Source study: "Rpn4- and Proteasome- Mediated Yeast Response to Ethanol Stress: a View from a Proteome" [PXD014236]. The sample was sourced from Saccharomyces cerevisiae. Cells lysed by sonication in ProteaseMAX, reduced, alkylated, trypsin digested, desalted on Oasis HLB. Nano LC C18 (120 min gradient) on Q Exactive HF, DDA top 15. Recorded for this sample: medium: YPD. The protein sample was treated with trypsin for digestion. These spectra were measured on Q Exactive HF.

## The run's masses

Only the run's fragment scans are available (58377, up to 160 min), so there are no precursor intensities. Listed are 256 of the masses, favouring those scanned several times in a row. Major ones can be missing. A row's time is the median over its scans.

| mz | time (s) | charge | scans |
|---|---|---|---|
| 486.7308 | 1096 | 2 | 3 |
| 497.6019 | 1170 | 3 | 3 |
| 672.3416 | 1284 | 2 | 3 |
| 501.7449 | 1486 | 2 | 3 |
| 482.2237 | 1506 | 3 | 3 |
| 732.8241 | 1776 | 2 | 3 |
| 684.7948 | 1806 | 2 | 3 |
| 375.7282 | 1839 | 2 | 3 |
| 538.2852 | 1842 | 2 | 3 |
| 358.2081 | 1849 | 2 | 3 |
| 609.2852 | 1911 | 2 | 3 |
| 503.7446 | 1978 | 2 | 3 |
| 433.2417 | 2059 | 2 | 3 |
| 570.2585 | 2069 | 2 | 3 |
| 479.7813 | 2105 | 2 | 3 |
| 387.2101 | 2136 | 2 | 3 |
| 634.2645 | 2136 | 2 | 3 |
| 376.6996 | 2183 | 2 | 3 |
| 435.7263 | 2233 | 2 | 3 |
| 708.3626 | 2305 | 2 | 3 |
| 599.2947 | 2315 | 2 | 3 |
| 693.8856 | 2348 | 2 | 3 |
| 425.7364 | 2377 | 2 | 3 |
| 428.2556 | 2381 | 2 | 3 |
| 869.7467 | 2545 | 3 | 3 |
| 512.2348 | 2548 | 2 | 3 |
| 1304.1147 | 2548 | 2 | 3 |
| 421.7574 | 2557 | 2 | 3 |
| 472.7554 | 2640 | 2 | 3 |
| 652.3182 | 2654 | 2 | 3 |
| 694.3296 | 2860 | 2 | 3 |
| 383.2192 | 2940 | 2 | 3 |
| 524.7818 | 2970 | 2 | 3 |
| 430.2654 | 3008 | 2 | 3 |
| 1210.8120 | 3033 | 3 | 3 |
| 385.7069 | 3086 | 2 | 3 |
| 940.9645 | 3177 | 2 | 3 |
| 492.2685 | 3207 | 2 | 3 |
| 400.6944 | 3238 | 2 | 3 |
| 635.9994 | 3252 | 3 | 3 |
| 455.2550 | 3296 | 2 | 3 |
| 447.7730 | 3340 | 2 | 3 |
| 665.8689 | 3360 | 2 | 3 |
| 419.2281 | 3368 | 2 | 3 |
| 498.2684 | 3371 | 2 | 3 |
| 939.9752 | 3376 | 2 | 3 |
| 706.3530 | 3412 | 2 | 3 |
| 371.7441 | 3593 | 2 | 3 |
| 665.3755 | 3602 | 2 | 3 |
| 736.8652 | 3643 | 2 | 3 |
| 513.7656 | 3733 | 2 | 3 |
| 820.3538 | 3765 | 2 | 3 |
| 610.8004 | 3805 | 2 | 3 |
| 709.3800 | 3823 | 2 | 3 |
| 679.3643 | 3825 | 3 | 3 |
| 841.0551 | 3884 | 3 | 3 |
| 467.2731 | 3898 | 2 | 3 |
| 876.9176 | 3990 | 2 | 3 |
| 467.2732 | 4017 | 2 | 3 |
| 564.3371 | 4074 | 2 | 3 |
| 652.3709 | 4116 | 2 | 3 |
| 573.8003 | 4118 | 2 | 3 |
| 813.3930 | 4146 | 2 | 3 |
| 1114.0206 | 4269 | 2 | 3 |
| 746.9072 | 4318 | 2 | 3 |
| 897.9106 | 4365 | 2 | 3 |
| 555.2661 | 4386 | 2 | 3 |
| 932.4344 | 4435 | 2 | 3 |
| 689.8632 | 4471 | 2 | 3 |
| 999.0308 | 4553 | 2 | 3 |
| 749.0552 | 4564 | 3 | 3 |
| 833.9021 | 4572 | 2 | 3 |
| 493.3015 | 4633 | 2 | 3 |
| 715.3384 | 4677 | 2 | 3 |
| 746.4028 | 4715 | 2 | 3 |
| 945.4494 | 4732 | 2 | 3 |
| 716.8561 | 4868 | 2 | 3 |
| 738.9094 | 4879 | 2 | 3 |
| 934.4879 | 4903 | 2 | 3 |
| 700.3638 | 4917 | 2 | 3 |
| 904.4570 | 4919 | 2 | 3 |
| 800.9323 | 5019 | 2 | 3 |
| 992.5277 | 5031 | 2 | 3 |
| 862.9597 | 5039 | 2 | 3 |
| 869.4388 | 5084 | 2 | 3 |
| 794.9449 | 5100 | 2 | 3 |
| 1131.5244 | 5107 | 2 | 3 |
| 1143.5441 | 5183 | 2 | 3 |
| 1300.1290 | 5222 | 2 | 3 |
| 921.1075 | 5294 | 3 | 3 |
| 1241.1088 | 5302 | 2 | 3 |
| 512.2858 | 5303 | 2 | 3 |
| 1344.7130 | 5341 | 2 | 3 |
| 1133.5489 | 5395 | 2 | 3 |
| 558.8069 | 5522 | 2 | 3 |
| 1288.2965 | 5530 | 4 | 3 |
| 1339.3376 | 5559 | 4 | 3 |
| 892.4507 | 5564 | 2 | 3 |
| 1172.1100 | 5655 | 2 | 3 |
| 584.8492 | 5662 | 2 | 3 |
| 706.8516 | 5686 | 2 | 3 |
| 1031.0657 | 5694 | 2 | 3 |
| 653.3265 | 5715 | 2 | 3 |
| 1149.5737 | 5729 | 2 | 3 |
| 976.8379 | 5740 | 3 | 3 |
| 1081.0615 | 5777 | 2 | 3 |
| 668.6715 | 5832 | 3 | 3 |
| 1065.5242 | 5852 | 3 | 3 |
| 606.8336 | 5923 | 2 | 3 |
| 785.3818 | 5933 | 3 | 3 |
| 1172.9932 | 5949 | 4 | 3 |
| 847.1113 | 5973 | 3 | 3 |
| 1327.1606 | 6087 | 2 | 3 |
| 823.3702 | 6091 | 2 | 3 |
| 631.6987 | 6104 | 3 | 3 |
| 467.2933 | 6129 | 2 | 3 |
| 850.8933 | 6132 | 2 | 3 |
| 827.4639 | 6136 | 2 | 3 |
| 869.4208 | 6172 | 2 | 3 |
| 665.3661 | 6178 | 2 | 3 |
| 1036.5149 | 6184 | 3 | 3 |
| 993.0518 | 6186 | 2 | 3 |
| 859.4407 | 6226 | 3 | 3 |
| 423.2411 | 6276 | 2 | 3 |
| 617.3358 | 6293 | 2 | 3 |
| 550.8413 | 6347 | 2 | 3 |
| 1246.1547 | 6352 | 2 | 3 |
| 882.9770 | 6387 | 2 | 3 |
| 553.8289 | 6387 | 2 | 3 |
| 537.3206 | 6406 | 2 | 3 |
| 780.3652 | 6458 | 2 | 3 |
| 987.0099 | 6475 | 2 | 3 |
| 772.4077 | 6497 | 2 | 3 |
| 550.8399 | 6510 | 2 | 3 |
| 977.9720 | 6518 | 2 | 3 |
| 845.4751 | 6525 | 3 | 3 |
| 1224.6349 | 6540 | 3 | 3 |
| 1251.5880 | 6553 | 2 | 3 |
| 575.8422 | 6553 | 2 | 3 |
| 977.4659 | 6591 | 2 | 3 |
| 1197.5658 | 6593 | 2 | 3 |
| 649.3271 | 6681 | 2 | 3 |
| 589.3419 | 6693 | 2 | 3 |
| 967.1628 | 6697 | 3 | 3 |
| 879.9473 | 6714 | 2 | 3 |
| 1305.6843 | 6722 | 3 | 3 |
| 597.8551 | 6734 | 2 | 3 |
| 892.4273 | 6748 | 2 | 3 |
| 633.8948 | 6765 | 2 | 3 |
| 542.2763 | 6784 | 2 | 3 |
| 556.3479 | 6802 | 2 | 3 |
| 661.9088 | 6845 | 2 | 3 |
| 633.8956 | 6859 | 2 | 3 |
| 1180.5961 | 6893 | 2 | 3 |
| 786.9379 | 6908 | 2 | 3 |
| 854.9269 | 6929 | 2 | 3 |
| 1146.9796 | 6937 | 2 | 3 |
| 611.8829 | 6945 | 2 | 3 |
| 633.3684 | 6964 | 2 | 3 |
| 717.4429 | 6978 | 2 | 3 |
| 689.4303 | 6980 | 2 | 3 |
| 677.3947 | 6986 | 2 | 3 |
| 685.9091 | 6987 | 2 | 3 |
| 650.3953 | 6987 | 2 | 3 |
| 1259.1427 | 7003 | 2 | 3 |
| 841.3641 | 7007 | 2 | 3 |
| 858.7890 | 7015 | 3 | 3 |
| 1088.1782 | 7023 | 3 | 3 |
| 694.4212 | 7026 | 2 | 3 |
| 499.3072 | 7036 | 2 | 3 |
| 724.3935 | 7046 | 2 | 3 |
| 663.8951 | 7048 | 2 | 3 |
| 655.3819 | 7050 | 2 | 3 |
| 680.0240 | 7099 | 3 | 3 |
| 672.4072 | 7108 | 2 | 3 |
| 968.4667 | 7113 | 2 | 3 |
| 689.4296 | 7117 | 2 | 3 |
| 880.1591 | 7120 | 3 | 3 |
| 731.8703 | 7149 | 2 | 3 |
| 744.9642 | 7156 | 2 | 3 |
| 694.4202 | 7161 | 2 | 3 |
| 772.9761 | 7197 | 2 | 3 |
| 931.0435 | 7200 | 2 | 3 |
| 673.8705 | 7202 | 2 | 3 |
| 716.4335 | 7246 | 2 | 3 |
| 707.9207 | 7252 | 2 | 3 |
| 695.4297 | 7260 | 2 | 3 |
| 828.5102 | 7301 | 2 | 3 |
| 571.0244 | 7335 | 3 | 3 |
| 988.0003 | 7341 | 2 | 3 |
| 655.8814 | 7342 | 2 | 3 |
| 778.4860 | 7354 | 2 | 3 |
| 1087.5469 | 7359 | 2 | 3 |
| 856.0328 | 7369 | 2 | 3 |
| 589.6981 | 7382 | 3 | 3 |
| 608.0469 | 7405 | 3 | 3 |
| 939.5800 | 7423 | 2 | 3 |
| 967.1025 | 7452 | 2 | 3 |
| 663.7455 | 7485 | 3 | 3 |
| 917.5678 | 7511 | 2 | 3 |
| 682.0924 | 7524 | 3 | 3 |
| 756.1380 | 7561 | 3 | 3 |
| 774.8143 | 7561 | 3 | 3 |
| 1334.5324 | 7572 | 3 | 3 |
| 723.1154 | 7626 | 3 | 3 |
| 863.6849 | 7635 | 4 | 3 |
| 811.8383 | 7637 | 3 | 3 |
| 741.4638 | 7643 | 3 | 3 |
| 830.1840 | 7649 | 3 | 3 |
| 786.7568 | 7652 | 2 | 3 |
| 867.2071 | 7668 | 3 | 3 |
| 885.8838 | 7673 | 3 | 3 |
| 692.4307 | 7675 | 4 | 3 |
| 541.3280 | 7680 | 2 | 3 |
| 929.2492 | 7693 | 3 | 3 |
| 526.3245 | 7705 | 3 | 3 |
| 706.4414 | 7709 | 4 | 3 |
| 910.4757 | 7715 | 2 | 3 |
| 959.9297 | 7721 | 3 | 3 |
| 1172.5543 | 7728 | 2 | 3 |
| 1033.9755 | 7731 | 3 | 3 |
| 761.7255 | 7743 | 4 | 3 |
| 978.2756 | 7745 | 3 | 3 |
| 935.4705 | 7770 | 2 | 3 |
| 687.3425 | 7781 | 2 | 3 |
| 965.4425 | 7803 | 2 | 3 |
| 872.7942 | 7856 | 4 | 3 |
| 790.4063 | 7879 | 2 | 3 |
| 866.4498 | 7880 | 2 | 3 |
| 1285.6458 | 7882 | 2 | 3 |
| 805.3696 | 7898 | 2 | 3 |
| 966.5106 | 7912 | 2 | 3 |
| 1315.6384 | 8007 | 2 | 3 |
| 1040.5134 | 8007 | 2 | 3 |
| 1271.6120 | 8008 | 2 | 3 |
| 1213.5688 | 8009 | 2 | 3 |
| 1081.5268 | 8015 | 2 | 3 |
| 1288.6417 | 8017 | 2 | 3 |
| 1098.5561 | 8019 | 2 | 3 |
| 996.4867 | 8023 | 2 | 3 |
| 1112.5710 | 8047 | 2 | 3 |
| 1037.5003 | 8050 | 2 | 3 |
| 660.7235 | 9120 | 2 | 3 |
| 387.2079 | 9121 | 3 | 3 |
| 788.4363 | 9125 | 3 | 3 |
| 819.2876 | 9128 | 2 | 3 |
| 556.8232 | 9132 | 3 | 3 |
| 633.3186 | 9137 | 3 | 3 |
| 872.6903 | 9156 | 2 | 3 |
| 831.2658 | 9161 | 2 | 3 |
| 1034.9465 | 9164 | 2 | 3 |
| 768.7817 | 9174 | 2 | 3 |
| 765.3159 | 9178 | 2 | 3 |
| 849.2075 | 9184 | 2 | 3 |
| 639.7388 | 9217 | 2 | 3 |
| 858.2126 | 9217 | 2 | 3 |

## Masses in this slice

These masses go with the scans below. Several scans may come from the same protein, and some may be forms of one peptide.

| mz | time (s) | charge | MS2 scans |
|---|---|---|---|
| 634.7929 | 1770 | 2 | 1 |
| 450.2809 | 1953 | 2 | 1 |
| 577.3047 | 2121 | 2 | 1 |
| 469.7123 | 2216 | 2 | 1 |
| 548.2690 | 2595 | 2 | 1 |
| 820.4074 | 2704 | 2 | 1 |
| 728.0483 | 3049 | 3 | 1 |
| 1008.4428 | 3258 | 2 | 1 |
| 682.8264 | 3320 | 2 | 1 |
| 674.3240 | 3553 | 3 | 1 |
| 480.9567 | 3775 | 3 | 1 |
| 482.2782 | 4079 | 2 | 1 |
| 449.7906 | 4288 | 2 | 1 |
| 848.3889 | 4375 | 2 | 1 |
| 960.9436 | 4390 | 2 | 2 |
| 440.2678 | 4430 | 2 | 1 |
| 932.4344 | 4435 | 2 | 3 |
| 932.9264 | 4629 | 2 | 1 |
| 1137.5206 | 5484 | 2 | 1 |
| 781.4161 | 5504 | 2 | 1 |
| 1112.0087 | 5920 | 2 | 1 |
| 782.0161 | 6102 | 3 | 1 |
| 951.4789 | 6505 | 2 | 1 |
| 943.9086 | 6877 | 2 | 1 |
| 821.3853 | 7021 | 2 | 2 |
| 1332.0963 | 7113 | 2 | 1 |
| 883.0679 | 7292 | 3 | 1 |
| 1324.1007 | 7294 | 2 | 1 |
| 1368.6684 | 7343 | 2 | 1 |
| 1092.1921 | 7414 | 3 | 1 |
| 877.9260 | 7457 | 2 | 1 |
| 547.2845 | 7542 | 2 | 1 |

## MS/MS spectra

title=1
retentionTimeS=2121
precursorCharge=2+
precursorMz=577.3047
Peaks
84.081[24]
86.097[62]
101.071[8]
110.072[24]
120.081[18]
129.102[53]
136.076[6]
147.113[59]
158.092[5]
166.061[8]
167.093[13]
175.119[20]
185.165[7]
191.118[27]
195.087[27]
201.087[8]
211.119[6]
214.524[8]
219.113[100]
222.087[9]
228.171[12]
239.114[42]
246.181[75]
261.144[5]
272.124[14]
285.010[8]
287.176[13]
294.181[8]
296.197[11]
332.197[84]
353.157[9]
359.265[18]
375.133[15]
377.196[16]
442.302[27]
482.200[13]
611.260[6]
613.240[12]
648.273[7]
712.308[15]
Sequence: THNMEVPVVK
Confidence in the match: near certain, 99%
Protein: Eukaryotic translation initiation factor 5A-1 (HYP2, P23301)
Peak assignments: y2 at 246.18; y1 at 147.11; y1-H2O at 129.10; b2 at 239.11; y4 at 442.30; immonium H at 110.07; immonium K-NH3 at 84.08; internal-NME at 375.13; b6 at 712.31; y2-H2O at 228.17; b5 at 613.24; internal-VPV at 296.20; b3 at 353.16; a2 at 211.12

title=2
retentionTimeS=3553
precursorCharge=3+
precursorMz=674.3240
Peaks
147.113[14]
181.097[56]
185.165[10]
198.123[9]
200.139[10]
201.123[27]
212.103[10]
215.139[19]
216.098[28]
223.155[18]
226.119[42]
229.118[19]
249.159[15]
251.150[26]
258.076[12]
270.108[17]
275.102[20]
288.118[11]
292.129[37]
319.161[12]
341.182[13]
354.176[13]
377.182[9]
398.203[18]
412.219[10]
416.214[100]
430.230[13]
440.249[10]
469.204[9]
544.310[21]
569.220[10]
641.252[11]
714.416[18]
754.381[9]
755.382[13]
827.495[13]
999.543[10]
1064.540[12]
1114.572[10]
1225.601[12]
Sequence: YQFDPQQDGDLGLKPGDK
Confidence in the match: near certain, 99%
Protein: [PSI+] inducibility protein 3 (PIN3, Q06449)
Peak assignments: y4 at 416.21; b2 at 292.13; y5 at 544.31; b2-NH3 at 275.10; y4-H2O at 398.20; y7 at 714.42; internal-PGD at 270.11; y1 at 147.11; y8 at 827.50; internal-PQQ at 354.18; y12-NH3 at 1225.60; y3 at 319.16; internal-PQQDGD at 641.25; y11 at 1114.57; y10 at 999.54; internal-DPQQ at 469.20

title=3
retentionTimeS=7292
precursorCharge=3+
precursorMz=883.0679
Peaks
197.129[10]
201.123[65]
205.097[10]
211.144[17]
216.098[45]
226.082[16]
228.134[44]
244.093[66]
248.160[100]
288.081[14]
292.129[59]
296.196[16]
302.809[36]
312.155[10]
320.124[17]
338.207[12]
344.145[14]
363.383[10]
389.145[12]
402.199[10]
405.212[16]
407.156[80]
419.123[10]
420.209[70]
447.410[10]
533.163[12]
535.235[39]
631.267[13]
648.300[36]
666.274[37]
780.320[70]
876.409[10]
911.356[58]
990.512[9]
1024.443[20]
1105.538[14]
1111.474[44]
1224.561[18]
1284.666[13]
Sequence: NEYQLLDIDDGFLSLMNMDGDTK
Confidence in the match: near certain, 99%
Protein: Eukaryotic translation initiation factor 5A-1 (HYP2, P23301)
Peak assignments: y2 at 248.16; b3 at 407.16; y4 at 420.21; y7 at 780.32; b2 at 244.09; internal-LS at 201.12; internal-YQ at 292.13; y8 at 911.36; a2 at 216.10; y10 at 1111.47; y5 at 535.24; y6 at 666.27; b5 at 648.30; y9 at 1024.44; y11 at 1224.56; internal-DGF at 320.12; internal-YQL at 405.21; b2-H2O at 226.08; internal-DDG at 288.08; internal-DID at 344.15; b5-NH3 at 631.27; b3-H2O at 389.15; b7 at 876.41; internal-MDGD at 419.12; y4-H2O at 402.20; internal-GF at 205.10

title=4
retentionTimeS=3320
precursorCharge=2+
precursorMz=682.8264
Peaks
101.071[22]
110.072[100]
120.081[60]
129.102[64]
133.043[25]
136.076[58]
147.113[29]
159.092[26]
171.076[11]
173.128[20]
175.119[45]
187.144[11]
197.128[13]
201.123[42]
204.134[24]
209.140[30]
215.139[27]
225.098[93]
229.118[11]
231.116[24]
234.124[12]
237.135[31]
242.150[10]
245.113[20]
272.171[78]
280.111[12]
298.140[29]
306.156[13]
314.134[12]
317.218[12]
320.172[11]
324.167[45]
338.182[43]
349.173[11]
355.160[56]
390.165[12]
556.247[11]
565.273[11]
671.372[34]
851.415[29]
Sequence: LDC[+57.0215]FGTPEQIGK
Confidence in the match: likely, 70%
Other possibilities: something unlisted (long shot, 30%)
Protein: Farnesyl pyrophosphate synthase (ERG20, P08524), if the peptide is right
Peak assignments: y1-H2O at 129.10; immonium F at 120.08; a2 at 201.12; y6 at 671.37; y1 at 147.11; immonium C(cam) at 133.04; y2 at 204.13; immonium Q at 101.07; y3 at 317.22; b2 at 229.12

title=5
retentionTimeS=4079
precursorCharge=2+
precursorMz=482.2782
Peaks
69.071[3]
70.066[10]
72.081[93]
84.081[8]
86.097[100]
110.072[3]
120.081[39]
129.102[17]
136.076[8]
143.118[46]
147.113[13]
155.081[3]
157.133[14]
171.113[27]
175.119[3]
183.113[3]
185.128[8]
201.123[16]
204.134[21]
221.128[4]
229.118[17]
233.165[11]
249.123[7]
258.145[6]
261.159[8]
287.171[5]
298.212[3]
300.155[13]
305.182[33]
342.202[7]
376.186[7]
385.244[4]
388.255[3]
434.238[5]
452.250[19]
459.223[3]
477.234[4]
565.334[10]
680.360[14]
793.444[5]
Sequence: VAIDIFTGK
Confidence in the match: near certain, 99%
Protein: Eukaryotic translation initiation factor 5A-1 (HYP2, P23301)
Peak assignments: immonium L/I at 86.10; immonium V at 72.08; a2 at 143.12; immonium F at 120.08; y3 at 305.18; b2 at 171.11; y2 at 204.13; y4 at 452.25; internal-ID at 229.12; y1-H2O at 129.10; internal-ID-CO at 201.12; y6 at 680.36; internal-AI-CO at 157.13; internal-AID at 300.16; y1 at 147.11; internal-IF-CO at 233.17; y5 at 565.33; immonium K-NH3 at 84.08; internal-IF at 261.16; internal-AI at 185.13; internal-FT at 249.12; internal-DIF at 376.19; internal-IDI at 342.20; y4-H2O at 434.24; y3-H2O at 287.17; y7 at 793.44; internal-FT-CO at 221.13; internal-DIFT at 477.23

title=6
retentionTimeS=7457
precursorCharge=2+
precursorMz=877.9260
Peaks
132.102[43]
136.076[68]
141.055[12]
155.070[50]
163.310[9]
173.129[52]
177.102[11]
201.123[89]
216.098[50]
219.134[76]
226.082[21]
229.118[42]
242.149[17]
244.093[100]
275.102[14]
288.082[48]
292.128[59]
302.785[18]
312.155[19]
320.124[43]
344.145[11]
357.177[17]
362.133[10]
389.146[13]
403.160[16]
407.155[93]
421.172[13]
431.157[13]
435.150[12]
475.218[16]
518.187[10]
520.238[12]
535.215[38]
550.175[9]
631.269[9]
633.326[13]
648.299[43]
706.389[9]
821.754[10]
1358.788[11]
Relative to scan 3, this peptide measures about 892.34 Da lighter. Recurring here: scan 3's b2, b3 and b5. Moved by the same mass: scan 3's y9 to 132.10 (y1 here), y10 to 219.13 (y2 here).
Sequence: NEYQLLDIDDGFLSL
Confidence in the match: very likely, 90%
Protein: Eukaryotic translation initiation factor 5A-1 (HYP2, P23301)
Peak assignments: b2 at 244.09; b3 at 407.16; y2-H2O at 201.12; y2 at 219.13; immonium Y at 136.08; internal-YQ at 292.13; a2 at 216.10; internal-DDG at 288.08; y1 at 132.10; b5 at 648.30; internal-DGF at 320.12; internal-LD at 229.12; b4 at 535.22; b2-H2O at 226.08; internal-QL at 242.15; internal-EYQ-H2O at 403.16; b3-H2O at 389.15; y6-H2O at 633.33; internal-EYQ at 421.17; internal-DDGF at 435.15; internal-DID at 344.15; b4-NH3 at 518.19; b5-NH3 at 631.27

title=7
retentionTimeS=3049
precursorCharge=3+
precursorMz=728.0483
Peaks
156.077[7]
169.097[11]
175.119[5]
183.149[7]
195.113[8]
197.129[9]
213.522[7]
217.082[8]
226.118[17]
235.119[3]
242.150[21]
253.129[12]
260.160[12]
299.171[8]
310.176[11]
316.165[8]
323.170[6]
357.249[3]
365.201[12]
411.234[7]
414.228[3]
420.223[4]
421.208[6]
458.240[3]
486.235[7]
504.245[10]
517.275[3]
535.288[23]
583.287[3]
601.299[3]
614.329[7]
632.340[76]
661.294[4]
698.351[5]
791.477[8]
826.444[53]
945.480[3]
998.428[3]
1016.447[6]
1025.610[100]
Sequence: VKPAFSGSNGPSNLPPPPQYK
Confidence in the match: very likely, 90%
Protein: [PSI+] inducibility protein 3 (PIN3, Q06449)
Peak assignments: y5 at 632.34; y7 at 826.44; y4 at 535.29; y6^2+ at 365.20; y2 at 310.18; internal-PAF at 316.17; internal-PPQY at 486.24; y3-NH3 at 421.21; internal-PPQ at 323.17; y3-H2O at 420.22; internal-PPPQY at 583.29; b10 at 945.48; y4-H2O at 517.28

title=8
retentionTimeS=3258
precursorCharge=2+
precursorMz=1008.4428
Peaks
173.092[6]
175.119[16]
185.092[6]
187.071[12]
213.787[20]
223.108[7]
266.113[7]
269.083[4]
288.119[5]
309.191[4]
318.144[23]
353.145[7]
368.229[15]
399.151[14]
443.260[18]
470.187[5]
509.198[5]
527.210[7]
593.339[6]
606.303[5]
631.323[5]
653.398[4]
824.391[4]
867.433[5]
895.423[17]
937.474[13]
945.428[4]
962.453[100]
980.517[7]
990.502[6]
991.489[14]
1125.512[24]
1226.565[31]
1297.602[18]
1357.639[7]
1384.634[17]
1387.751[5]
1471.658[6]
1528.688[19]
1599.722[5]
Sequence: ETADAGSSATYPMQC[+57.0215]SALR
Confidence in the match: near certain, 99%
Protein: Eukaryotic translation initiation factor 5A-1 (HYP2, P23301)
Peak assignments: y8 at 962.45; y10 at 1226.57; y9 at 1125.51; y14 at 1528.69; y11 at 1297.60; y12 at 1384.63; y1 at 175.12; b4-H2O at 399.15; internal-AD at 187.07; b6-H2O at 527.21; y13 at 1471.66; internal-TA at 173.09; y5 at 606.30; y15 at 1599.72; b5-H2O at 470.19; internal-TAD at 288.12; y8-NH3 at 945.43

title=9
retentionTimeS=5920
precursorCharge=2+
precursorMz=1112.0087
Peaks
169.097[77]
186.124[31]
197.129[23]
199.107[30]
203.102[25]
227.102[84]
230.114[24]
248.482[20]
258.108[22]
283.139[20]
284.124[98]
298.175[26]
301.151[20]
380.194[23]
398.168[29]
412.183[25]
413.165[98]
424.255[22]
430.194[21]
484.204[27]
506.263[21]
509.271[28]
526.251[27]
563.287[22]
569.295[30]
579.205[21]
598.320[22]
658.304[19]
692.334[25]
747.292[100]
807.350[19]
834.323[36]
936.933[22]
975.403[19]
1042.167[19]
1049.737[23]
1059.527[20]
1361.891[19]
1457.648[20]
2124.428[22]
Sequence: APEGELGDSLQTAFDEGKDLM
Confidence in the match: very likely, 90%
Protein: Eukaryotic translation initiation factor 5A-1 (HYP2, P23301)
Peak assignments: b2 at 169.10; b5 at 484.20; y6 at 692.33; y5 at 563.29; y4 at 506.26; y7 at 807.35

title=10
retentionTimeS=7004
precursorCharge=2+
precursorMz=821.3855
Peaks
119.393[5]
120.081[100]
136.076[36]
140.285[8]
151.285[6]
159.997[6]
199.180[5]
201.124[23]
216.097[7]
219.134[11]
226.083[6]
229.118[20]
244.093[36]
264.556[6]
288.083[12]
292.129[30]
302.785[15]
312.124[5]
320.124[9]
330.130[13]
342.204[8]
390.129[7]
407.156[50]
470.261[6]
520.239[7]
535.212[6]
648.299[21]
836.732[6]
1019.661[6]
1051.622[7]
Against scan 6, this peptide measures about 113.08 Da lighter. The peaks in common include that scan's b2, b3, b4 and b5.
Sequence: NEYQLLDIDDGFLS
Confidence in the match: very likely, 85%
Other possibilities: something unlisted (long shot, 15%)
Protein: Eukaryotic translation initiation factor 5A-1 (HYP2, P23301)
Peak assignments: immonium F at 120.08; b3 at 407.16; b2 at 244.09; immonium Y at 136.08; internal-YQ at 292.13; y2-H2O at 201.12; b5 at 648.30; internal-LD at 229.12; internal-DDG at 288.08; y2 at 219.13; internal-DGF at 320.12; internal-LLD at 342.20; a2 at 216.10; y5-H2O at 520.24; b3-NH3 at 390.13; b2-H2O at 226.08; b4 at 535.21; internal-QLLD at 470.26

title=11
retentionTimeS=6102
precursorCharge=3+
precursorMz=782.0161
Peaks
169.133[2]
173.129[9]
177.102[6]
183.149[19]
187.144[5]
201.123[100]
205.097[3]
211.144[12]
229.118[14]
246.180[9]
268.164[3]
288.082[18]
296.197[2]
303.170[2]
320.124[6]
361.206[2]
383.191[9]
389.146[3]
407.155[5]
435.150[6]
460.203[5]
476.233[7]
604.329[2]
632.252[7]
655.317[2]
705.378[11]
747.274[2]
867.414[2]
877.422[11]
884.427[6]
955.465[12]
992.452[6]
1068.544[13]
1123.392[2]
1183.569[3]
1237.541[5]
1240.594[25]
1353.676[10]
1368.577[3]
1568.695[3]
Sequence: DIDDGFLSLMNMDGDTKDDVK
Confidence in the match: near certain, 99%
Protein: Eukaryotic translation initiation factor 5A-1 (HYP2, P23301)
Peak assignments: a2 at 201.12; internal-DDG at 288.08; b2 at 229.12; y6 at 705.38; y8 at 877.42; y2 at 246.18; y4 at 476.23; internal-DGF at 320.12; y9 at 992.45; internal-DDGF at 435.15; internal-GF-CO at 177.10; y11 at 1237.54; internal-DTKD at 460.20; internal-GF at 205.10; y14 at 1568.70; y12 at 1368.58; y3 at 361.21; y5 at 604.33

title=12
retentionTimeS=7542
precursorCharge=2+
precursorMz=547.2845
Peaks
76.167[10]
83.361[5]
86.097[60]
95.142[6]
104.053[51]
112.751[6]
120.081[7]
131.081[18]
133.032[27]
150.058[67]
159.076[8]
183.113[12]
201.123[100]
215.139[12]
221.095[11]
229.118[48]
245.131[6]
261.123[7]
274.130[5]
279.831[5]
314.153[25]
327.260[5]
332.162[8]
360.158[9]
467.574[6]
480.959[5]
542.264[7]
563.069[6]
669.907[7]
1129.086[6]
Sequence: DLMVTIISAM
Confidence in the match: toss-up, 55%
Other possibilities: something unlisted (toss-up, 45%)
Protein: Eukaryotic translation initiation factor 5A-1 (HYP2, P23301) (or a close relative), if the peptide is right
Peak assignments: a2 at 201.12; y1 at 150.06; immonium L/I at 86.10; immonium M at 104.05; b2 at 229.12; internal-SA-CO at 131.08; internal-TI at 215.14; y2 at 221.10; b3 at 360.16; internal-SA at 159.08; a3 at 332.16; b5-H2O at 542.26; internal-LM at 245.13

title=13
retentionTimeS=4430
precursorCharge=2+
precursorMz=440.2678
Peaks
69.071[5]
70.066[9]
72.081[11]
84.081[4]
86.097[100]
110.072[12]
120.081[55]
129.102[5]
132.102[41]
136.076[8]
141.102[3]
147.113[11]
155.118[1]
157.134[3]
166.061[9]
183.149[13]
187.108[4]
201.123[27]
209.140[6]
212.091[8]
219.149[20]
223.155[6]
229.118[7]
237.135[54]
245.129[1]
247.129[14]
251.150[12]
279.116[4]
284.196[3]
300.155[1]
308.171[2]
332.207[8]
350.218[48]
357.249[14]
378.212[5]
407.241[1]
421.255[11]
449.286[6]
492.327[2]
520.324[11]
Sequence: VHLVAIDI
Confidence in the match: near certain, 99%
Protein: Eukaryotic translation initiation factor 5A-1 (HYP2, P23301)
Peak assignments: immonium L/I at 86.10; b2 at 237.14; b3 at 350.22; y1 at 132.10; y2 at 247.13; immonium H at 110.07; internal-HL at 251.15; b5 at 520.32; immonium V at 72.08; internal-HLVA at 421.26; b3-H2O at 332.21; y2-H2O at 229.12; b4 at 449.29; internal-HL-CO at 223.16; a2 at 209.14; internal-LVA at 284.20; a5 at 492.33; internal-AID at 300.16

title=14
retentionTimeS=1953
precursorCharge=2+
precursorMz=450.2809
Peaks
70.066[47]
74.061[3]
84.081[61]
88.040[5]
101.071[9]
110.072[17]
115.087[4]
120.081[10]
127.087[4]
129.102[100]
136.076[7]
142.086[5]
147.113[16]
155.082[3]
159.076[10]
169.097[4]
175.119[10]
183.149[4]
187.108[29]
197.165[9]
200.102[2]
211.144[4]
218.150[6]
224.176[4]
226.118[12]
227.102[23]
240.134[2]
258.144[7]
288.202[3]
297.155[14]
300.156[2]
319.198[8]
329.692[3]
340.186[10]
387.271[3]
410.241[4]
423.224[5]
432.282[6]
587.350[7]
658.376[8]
Sequence: KLPELTAK
Confidence in the match: near certain, 99%
Protein: Protein SLY1 (SLY1, P22213)
Peak assignments: y1-H2O at 129.10; immonium K-NH3 at 84.08; immonium P at 70.07; y1 at 147.11; internal-LPE at 340.19; y6 at 658.38; y3 at 319.20; y4 at 432.28; y2 at 218.15; b2-H2O at 224.18; immonium T at 74.06; y6^2+ at 329.69

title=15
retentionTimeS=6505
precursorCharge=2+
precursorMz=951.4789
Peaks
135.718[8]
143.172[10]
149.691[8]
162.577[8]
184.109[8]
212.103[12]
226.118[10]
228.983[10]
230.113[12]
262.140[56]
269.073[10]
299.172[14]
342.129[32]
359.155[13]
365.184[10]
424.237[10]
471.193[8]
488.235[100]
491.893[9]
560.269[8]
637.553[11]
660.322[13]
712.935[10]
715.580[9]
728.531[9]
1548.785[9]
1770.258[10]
Sequence: QTELGQLMDLITAPEDK
Confidence in the match: very likely, 90%
Protein: Farnesyl pyrophosphate synthase (ERG20, P08524)
Peak assignments: y4 at 488.24; y2 at 262.14; b3-NH3 at 342.13; internal-LGQ at 299.17; b3 at 359.16; y6 at 660.32; b2-H2O at 212.10; b2 at 230.11

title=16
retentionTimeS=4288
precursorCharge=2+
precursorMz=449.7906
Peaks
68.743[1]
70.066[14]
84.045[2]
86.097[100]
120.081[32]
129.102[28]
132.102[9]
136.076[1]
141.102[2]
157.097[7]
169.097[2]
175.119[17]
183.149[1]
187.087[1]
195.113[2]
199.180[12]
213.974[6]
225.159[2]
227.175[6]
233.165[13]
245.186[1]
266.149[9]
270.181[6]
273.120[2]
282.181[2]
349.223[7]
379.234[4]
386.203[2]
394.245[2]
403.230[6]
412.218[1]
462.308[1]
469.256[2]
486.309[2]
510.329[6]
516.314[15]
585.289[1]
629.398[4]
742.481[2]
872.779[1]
Sequence: GVLIILDR
Confidence in the match: near certain, 99%
Protein: Protein SLY1 (SLY1, P22213)
Peak assignments: immonium L/I at 86.10; a2 at 129.10; y1 at 175.12; y4 at 516.31; internal-LI-CO at 199.18; b2 at 157.10; internal-LI at 227.18; b3 at 270.18; y3 at 403.23; y5 at 629.40; y2-NH3 at 273.12; y6 at 742.48; y3-NH3 at 386.20

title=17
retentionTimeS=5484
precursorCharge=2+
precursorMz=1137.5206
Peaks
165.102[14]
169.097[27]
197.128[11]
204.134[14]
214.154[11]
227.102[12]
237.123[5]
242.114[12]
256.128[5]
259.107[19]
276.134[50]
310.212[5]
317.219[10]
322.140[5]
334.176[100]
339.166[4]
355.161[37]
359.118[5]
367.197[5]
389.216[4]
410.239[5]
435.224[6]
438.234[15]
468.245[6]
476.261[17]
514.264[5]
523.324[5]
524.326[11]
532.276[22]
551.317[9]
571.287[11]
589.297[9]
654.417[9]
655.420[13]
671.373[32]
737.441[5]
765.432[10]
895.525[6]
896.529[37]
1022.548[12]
Sequence: FQIQDDYLDC[+57.0215]FGTPEQIGK
Confidence in the match: very likely, 85%
Other possibilities: something unlisted (long shot, 15%)
Protein: Farnesyl pyrophosphate synthase (ERG20, P08524)
Peak assignments: b2 at 276.13; internal-PEQ at 355.16; y6 at 671.37; b2-NH3 at 259.11; y2 at 204.13; y3 at 317.22; internal-PEQI at 468.25; internal-QDD at 359.12; internal-GTP at 256.13; b3 at 389.22

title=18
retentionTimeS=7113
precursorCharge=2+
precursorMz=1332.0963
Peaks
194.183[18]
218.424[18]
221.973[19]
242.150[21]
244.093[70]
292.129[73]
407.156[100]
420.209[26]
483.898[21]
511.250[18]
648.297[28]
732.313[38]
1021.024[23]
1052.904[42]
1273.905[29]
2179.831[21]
Sequence: NEYQLLDIDDGFLSLM[+15.9949]NMDGDTK
Confidence in the match: long shot, 35%
Other possibilities: NEYQLLDIDDGFLSLMNM[+15.9949]DGDTK (long shot, 25%); something unlisted (toss-up, 40%)
Positional isomers that this scan does not fully resolve.
Protein: Eukaryotic translation initiation factor 5A-1 (HYP2, P23301), if the peptide is right
Peak assignments under the best match: b3 at 407.16; b2 at 244.09; b5 at 648.30; y4 at 420.21

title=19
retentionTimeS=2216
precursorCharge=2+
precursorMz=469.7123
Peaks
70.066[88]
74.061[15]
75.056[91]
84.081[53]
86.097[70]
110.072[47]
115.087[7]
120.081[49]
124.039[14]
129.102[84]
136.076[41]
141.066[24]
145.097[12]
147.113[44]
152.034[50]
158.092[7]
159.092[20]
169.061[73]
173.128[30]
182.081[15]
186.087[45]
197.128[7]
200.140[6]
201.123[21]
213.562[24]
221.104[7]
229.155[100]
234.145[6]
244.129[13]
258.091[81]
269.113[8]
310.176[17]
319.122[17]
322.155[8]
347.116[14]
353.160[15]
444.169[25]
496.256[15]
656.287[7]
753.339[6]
Sequence: GQPC[+57.0215]WYK
Confidence in the match: near certain, 99%
Protein: Farnesyl pyrophosphate synthase (ERG20, P08524)
Peak assignments: immonium P at 70.07; y1-H2O at 129.10; b2-NH3 at 169.06; immonium K-NH3 at 84.08; b2 at 186.09; y1 at 147.11; immonium Y at 136.08; internal-PC[+57.0215]W at 444.17; immonium W at 159.09; y2 at 310.18; y3 at 496.26; y4 at 656.29; a2 at 158.09; y5 at 753.34

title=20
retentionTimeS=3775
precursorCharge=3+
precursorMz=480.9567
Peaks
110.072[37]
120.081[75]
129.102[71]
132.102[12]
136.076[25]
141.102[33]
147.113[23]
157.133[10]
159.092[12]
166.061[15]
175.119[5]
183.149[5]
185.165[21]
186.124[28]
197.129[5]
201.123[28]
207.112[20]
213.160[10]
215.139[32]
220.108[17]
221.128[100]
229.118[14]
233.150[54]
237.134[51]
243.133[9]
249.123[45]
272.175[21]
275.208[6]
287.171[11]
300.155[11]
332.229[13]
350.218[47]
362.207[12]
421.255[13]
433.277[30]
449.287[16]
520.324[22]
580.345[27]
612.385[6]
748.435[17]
Against scan 13, this peptide measures about 561.33 Da heavier. The peaks in common include that scan's b2, b3, b4 and b5.
Sequence: VHLVAIDIFTGKK
Confidence in the match: near certain, 99%
Protein: Eukaryotic translation initiation factor 5A-1 (HYP2, P23301)
Peak assignments: immonium F at 120.08; y1-H2O at 129.10; b2 at 237.13; b3 at 350.22; immonium H at 110.07; y4 at 433.28; y5 at 580.35; y1 at 147.11; b5 at 520.32; b7 at 748.44; b4 at 449.29; internal-HLVA at 421.26; y3 at 332.23; internal-IFT at 362.21; internal-AID at 300.16; internal-TGK at 287.17; y2 at 275.21

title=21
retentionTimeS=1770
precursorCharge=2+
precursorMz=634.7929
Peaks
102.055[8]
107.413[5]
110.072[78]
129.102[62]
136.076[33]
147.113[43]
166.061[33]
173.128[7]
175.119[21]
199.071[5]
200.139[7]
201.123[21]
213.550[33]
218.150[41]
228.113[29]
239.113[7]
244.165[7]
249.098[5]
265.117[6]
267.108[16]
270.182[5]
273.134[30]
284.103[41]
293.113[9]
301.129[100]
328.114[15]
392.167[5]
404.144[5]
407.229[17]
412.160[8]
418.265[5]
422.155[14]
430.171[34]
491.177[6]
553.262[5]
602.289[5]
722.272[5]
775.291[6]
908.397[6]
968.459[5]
Sequence: YHEYEESIAK
Confidence in the match: near certain, 99%
Protein: Farnesyl pyrophosphate synthase (ERG20, P08524)
Peak assignments: b2 at 301.13; immonium H at 110.07; y1-H2O at 129.10; y1 at 147.11; y2 at 218.15; b3 at 430.17; immonium Y at 136.08; a2 at 273.13; y2-NH3 at 201.12; internal-HE at 267.11; internal-EYE at 422.16; internal-EY at 293.11; b3-H2O at 412.16; immonium E at 102.06; y2-H2O at 200.14; internal-HE-CO at 239.11; internal-EY-CO at 265.12; y8 at 968.46; y4 at 418.27; internal-HE-H2O at 249.10; b5 at 722.27; y9^2+ at 553.26; internal-EYE-H2O at 404.14

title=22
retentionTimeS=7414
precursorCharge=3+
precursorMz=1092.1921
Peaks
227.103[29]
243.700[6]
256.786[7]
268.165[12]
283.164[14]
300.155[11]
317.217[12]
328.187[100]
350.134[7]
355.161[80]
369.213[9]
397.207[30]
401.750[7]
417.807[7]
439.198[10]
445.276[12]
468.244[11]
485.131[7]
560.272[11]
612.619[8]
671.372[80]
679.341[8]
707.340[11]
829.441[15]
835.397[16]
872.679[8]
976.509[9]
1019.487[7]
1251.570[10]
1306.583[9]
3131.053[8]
Sequence: DVLIPLGEYFQIQDDYLDC[+57.0215]FGTPEQIGK as its M+1 isotope
Confidence in the match: very likely, 90%
Protein: Farnesyl pyrophosphate synthase (ERG20, P08524)
Peak assignments: b3 at 328.19; y6 at 671.37; internal-PEQ at 355.16; internal-PLGE at 397.21; internal-PE at 227.10; y8 at 829.44; internal-PLG at 268.17; y4 at 445.28; y3 at 317.22; internal-PEQI at 468.24; internal-PLGEY at 560.27; internal-PLGEYF at 707.34; internal-LGE at 300.16; internal-YFQ at 439.20; y11 at 1251.57; y9 at 976.51; internal-GEY at 350.13

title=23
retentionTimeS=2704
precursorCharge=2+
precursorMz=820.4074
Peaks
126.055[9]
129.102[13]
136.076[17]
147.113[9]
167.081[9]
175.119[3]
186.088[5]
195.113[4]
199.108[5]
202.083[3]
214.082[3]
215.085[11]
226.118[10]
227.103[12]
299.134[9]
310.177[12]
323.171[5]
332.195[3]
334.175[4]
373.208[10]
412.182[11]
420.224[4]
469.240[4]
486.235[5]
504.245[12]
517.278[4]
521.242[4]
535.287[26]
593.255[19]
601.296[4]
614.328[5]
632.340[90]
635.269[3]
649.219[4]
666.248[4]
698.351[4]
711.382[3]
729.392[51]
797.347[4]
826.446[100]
Compared with scan 7, the neutral mass is about 542.32 Da lighter. Shared peaks include scan 7's y2, y4, y5 and y7.
Sequence: SGSNGPSNLPPPPQYK
Confidence in the match: very likely, 90%
Protein: [PSI+] inducibility protein 3 (PIN3, Q06449)
Peak assignments: y7 at 826.45; y5 at 632.34; y6 at 729.39; y4 at 535.29; immonium Y at 136.08; y1-H2O at 129.10; y2 at 310.18; internal-PQ at 226.12; y1 at 147.11; internal-PSN at 299.13; internal-PPQ at 323.17; internal-PPQY at 486.24; y4-H2O at 517.28; internal-PP at 195.11; b9-NH3 at 797.35; y3-H2O at 420.22; b3-H2O at 214.08; internal-SN at 202.08

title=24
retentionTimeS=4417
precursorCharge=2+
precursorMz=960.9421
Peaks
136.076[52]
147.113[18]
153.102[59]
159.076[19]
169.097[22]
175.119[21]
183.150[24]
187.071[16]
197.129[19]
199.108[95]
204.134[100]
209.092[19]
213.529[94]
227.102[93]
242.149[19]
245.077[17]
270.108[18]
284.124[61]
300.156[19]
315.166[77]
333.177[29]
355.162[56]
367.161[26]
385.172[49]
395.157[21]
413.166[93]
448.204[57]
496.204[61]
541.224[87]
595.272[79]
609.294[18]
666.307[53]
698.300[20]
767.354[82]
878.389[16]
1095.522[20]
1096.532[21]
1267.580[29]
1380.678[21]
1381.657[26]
Sequence: APE[+57.0215]GELGDSLQTAFDEGK
Confidence in the match: long shot, 30%
Other possibilities: [+57.0215]-APEGELGDSLQTAFDEGK (long shot, 25%); APEGE[+57.0215]LGDSLQTAFDEGK (long shot, 20%); something unlisted (long shot, 25%)
Positional isomers that this scan does not fully resolve.
Protein: Eukaryotic translation initiation factor 5A-1 (HYP2, P23301), if the peptide is right
Peak assignments under the best match: y2 at 204.13; b5 at 541.22; y7 at 767.35; y5 at 595.27; y3-H2O at 315.17; internal-PE[+57.0215] at 284.12; y4 at 448.20; b3 at 355.16; y6 at 666.31; y3 at 333.18; y12 at 1267.58; b2 at 169.10; y10 isotope at 1096.53; y10 at 1095.52; internal-LQ at 242.15; internal-GE-CO at 159.08; internal-GEL at 300.16; y1 at 147.11; internal-DE at 245.08; y8-NH3 at 878.39; internal-GE at 187.07

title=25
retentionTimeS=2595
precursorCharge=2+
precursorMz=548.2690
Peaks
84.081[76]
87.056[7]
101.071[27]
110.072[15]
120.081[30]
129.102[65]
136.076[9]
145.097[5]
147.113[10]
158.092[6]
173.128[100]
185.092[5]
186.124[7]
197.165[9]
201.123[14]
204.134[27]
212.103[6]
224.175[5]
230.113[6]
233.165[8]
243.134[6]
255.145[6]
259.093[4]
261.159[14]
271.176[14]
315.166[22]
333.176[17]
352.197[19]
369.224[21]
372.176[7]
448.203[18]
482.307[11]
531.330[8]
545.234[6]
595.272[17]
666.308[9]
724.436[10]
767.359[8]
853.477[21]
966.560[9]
Sequence: SLQTAFDEGK
Confidence in the match: near certain, 99%
Protein: Eukaryotic translation initiation factor 5A-1 (HYP2, P23301)
Peak assignments: a2 at 173.13; immonium K-NH3 at 84.08; y1-H2O at 129.10; immonium F at 120.08; immonium Q at 101.07; y2 at 204.13; y3-H2O at 315.17; y4 at 448.20; y5 at 595.27; y3 at 333.18; b2 at 201.12; y1 at 147.11; y6 at 666.31; y7 at 767.36; y2-H2O at 186.12

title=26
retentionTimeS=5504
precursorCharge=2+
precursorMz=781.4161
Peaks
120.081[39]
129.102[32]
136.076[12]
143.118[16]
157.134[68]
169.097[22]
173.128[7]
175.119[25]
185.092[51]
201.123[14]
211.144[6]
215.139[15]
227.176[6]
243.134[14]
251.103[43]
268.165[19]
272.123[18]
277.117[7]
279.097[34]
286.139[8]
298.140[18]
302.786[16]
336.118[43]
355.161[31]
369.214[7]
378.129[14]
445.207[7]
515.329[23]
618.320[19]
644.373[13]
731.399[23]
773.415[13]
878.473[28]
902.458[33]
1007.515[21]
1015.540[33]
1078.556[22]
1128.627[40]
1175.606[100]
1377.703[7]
Sequence: AITTPAEFLNEISR
Confidence in the match: near certain, 99%
Protein: Protein SLY1 (SLY1, P22213)
Peak assignments: y10 at 1175.61; a2 at 157.13; immonium F at 120.08; y7 at 878.47; y1 at 175.12; y6 at 731.40; y9 at 1078.56; y8 at 1007.52; y5 at 618.32; b3-H2O at 268.17; internal-PAE at 298.14; b4-H2O at 369.21; internal-PAEF at 445.21; y12 at 1377.70

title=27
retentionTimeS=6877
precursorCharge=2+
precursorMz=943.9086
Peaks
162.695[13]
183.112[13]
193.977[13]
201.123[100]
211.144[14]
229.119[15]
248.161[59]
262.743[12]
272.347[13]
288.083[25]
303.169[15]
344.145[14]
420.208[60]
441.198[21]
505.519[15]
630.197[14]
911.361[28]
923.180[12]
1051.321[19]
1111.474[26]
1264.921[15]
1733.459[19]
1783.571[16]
Compared with scan 11, this peptide measures about 457.22 Da lighter. Shared peaks include scan 11's b2. Shifted by that mass: that scan's y6 to 248.16 (y2 here), y8 to 420.21 (y4 here), y12 to 911.36 (y8 here), y14 to 1111.47 (y10 here).
Sequence: DIDDGFLSLMNMDGDTK
Confidence in the match: very likely, 90%
Protein: Eukaryotic translation initiation factor 5A-1 (HYP2, P23301)
Peak assignments: a2 at 201.12; y4 at 420.21; y2 at 248.16; y8 at 911.36; y10 at 1111.47; internal-DDG at 288.08; b2 at 229.12; b3 at 344.15

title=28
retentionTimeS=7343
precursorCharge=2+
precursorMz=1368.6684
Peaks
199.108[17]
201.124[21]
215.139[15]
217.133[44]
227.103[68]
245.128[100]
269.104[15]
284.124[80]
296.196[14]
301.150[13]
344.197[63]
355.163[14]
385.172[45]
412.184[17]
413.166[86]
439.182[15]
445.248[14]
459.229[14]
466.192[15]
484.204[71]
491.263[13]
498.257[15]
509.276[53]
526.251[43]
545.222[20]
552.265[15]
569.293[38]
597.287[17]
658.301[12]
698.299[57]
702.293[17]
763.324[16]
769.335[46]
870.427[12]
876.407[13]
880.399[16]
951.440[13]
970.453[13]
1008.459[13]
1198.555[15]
Sequence: APEGELGDSLQTAFDEGKDLMVTIIS
Confidence in the match: toss-up, 60%
Other possibilities: something unlisted (toss-up, 40%)
Protein: Eukaryotic translation initiation factor 5A-1 (HYP2, P23301), if the peptide is right
Peak assignments: b5 at 484.20; b8 at 769.34; a6 at 569.29; y2-H2O at 201.12; b6 at 597.29; b5-H2O at 466.19; b12 at 1198.56; b4 at 355.16; b10-H2O at 951.44

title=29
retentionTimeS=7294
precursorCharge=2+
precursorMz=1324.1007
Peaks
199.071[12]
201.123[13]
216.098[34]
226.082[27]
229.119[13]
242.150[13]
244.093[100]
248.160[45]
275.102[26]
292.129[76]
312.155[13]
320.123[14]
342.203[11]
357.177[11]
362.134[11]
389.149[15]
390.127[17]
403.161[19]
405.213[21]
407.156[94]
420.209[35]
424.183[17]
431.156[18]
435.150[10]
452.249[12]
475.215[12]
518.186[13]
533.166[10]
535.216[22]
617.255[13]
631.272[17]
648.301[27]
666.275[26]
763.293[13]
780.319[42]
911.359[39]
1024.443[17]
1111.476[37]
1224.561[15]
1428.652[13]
Same neutral mass as scan 3, in a different charge state and at about the same time. The peaks in common include that scan's y2, y4, y6, y7, y8, y9, y10 and y11.
Sequence: NEYQLLDIDDGFLSLMNMDGDTK
Confidence in the match: near certain, 99%
Protein: Eukaryotic translation initiation factor 5A-1 (HYP2, P23301)
Peak assignments: b2 at 244.09; b3 at 407.16; internal-YQ at 292.13; y2 at 248.16; y7 at 780.32; y8 at 911.36; y10 at 1111.48; y4 at 420.21; a2 at 216.10; b2-H2O at 226.08; b5 at 648.30; y6 at 666.28; b4 at 535.22; internal-YQL at 405.21; b5-NH3 at 631.27; b3-NH3 at 390.13; y9 at 1024.44; y11 at 1224.56; b3-H2O at 389.15; internal-DGF at 320.12; internal-QL at 242.15; y13 at 1428.65; b4-NH3 at 518.19; y7-NH3 at 763.29; internal-LS at 201.12; internal-LD at 229.12; internal-LLD at 342.20; internal-DDGF at 435.15

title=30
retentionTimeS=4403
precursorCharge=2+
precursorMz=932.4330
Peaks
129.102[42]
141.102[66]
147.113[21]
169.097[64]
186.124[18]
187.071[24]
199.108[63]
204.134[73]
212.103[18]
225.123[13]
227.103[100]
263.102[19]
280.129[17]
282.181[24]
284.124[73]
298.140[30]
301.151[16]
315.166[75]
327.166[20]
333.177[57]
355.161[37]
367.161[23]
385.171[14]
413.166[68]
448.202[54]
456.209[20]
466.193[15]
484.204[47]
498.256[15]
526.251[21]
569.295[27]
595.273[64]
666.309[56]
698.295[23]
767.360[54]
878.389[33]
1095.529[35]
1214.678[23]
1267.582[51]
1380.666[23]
Relative to scan 9, the neutral mass is about 359.15 Da lighter. The peaks in common include that scan's b2 and b5. Moved by the same mass: scan 9's y4 to 147.11 (y1 here), y5 to 204.13 (y2 here), y6 to 333.18 (y3 here), y7 to 448.20 (y4 here).
Sequence: APEGELGDSLQTAFDEGK
Confidence in the match: near certain, 99%
Protein: Eukaryotic translation initiation factor 5A-1 (HYP2, P23301)
Peak assignments: internal-PE at 227.10; y3-H2O at 315.17; y2 at 204.13; internal-PEG at 284.12; internal-PEGE at 413.17; a2 at 141.10; b2 at 169.10; y5 at 595.27; internal-PE-CO at 199.11; y3 at 333.18; y6 at 666.31; y7 at 767.36; y4 at 448.20; y12 at 1267.58; b5 at 484.20; y1-H2O at 129.10; b4 at 355.16; y10 at 1095.53; y8-NH3 at 878.39; b3 at 298.14; internal-EG at 187.07; y13 at 1380.67; internal-PEGEL at 526.25; y1 at 147.11; a4 at 327.17; a5 at 456.21; internal-FD at 263.10; y2-H2O at 186.12; b3-H2O at 280.13; internal-QTA at 301.15; b5-H2O at 466.19

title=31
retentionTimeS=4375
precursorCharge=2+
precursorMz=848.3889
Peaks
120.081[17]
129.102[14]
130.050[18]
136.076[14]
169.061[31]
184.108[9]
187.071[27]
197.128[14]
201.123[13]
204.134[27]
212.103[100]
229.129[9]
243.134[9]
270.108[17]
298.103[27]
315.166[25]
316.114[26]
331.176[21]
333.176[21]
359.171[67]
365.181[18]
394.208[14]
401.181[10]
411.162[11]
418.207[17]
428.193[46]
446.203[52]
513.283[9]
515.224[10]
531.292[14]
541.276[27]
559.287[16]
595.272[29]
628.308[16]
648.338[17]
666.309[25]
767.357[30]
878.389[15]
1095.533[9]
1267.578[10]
Relative to scan 30, the neutral mass is about 168.09 Da lighter. Shared peaks include that scan's y2, y3, y5, y6, y7, y10 and y12. Moved by the same mass: that scan's b4 to 187.07 (b2 here), b5 to 316.11 (b3 here).
Sequence: EGELGDSLQTAFDEGK
Confidence in the match: near certain, 99%
Protein: Eukaryotic translation initiation factor 5A-1 (HYP2, P23301)
Peak assignments: b2-H2O at 169.06; y7 at 767.36; y5 at 595.27; y2 at 204.13; b2 at 187.07; b3-H2O at 298.10; b3 at 316.11; y3-H2O at 315.17; y6 at 666.31; y3 at 333.18; immonium F at 120.08; y8-NH3 at 878.39; y1-H2O at 129.10; y12 at 1267.58; y10 at 1095.53

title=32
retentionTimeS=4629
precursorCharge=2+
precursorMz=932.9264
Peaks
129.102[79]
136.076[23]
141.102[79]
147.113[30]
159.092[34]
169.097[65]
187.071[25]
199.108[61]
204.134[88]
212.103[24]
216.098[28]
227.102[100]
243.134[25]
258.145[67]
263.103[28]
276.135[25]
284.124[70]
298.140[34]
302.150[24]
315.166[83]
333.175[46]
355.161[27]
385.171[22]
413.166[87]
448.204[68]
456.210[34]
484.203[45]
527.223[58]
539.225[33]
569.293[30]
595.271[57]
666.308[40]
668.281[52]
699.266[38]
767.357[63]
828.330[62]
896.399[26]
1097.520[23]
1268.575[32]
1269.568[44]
Compared with scan 30, the neutral mass is about 0.99 Da heavier. Recurring here: scan 30's b5, y1, y2, y3, y4, y5, y6 and y7. Shifted by that mass: scan 30's y12 to 1268.58.
Sequence: APEGELGDSLQ[+0.9840]TAFDEGK
Confidence in the match: near certain, 99%
Protein: Eukaryotic translation initiation factor 5A-1 (HYP2, P23301)
Peak assignments: internal-PE at 227.10; y2 at 204.13; internal-PEGE at 413.17; y3-H2O at 315.17; a2 at 141.10; y1-H2O at 129.10; internal-PEG at 284.12; y4 at 448.20; b2 at 169.10; y7 at 767.36; internal-PE-CO at 199.11; y5 at 595.27; y3 at 333.18; b5 at 484.20; y12 isotope at 1269.57; y6 at 666.31; b3 at 298.14; a5 at 456.21; y12 at 1268.58; y1 at 147.11; internal-FD at 263.10; b4 at 355.16; y8 at 896.40; internal-EG at 187.07; internal-EL at 243.13

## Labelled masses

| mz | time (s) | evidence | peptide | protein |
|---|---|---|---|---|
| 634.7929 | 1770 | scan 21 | YHEYEESIAK | ERG20 |
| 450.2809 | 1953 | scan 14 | KLPELTAK | SLY1 |
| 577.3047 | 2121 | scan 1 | THNMEVPVVK | HYP2 |
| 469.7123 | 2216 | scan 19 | GQPC[+57.0215]WYK | ERG20 |
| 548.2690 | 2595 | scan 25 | SLQTAFDEGK | HYP2 |
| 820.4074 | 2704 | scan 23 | SGSNGPSNLPPPPQYK | PIN3 |
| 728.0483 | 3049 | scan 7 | VKPAFSGSNGPSNLPPPPQYK | PIN3 |
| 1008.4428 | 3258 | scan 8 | ETADAGSSATYPMQC[+57.0215]SALR | HYP2 |
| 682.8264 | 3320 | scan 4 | LDC[+57.0215]FGTPEQIGK (uncertain) | ERG20, if the peptide is right |
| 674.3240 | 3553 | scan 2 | YQFDPQQDGDLGLKPGDK | PIN3 |
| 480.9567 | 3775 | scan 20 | VHLVAIDIFTGKK | HYP2 |
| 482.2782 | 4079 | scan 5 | VAIDIFTGK | HYP2 |
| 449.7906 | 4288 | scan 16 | GVLIILDR | SLY1 |
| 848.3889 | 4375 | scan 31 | EGELGDSLQTAFDEGK | HYP2 |
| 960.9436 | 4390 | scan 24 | APE[+57.0215]GELGDSLQTAFDEGK (only a guess) | HYP2, if the peptide is right |
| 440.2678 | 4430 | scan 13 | VHLVAIDI | HYP2 |
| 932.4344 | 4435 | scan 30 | APEGELGDSLQTAFDEGK | HYP2 |
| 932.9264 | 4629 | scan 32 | APEGELGDSLQ[+0.9840]TAFDEGK | HYP2 |
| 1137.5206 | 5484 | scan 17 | FQIQDDYLDC[+57.0215]FGTPEQIGK | ERG20 |
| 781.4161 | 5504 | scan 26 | AITTPAEFLNEISR | SLY1 |
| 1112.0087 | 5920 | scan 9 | APEGELGDSLQTAFDEGKDLM | HYP2 |
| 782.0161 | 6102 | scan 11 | DIDDGFLSLMNMDGDTKDDVK | HYP2 |
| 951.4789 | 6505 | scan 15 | QTELGQLMDLITAPEDK | ERG20 |
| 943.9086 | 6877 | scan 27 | DIDDGFLSLMNMDGDTK | HYP2 |
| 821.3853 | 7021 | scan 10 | NEYQLLDIDDGFLS | HYP2 |
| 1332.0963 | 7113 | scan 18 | NEYQLLDIDDGFLSLM[+15.9949]NMDGDTK (only a guess) | HYP2, if the peptide is right |
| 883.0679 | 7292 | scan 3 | NEYQLLDIDDGFLSLMNMDGDTK | HYP2 |
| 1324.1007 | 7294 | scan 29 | NEYQLLDIDDGFLSLMNMDGDTK | HYP2 |
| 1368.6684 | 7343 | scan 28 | APEGELGDSLQTAFDEGKDLMVTIIS (uncertain) | HYP2, if the peptide is right |
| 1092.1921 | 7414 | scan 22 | DVLIPLGEYFQIQDDYLDC[+57.0215]FGTPEQIGK as its M+1 isotope | ERG20 |
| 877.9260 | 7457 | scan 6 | NEYQLLDIDDGFLSL | HYP2 |
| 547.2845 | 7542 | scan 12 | DLMVTIISAM (uncertain) | HYP2 (or a close relative), if the peptide is right |

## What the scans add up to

- Scans 1, 3, 5, 6, 8, 9, 10, 11, 13, 20, 25, 27, 29, 30, 31 and 32: 14 peptides of Eukaryotic translation initiation factor 5A-1 (HYP2, P23301). These scans cover residues 9-27, 57-69, 77-86 and 88-135 of its 157 residues. Scans 12, 18, 24 and 28 may belong here too.
- Scans 2, 7 and 23: 3 peptides of [PSI+] inducibility protein 3 (PIN3, Q06449). These scans cover residues 63-80 and 108-128 of its 215 residues.
- Scans 14, 16 and 26: 3 peptides of Protein SLY1 (SLY1, P22213). These scans cover residues 259-266, 386-393 and 642-655 of its 666 residues.
- Scans 15, 17, 19, 21 and 22: 5 peptides of Farnesyl pyrophosphate synthase (ERG20, P08524). These scans cover residues 111-117, 163-179, 227-254 and 311-320 of its 352 residues. Scan 4 may belong here too.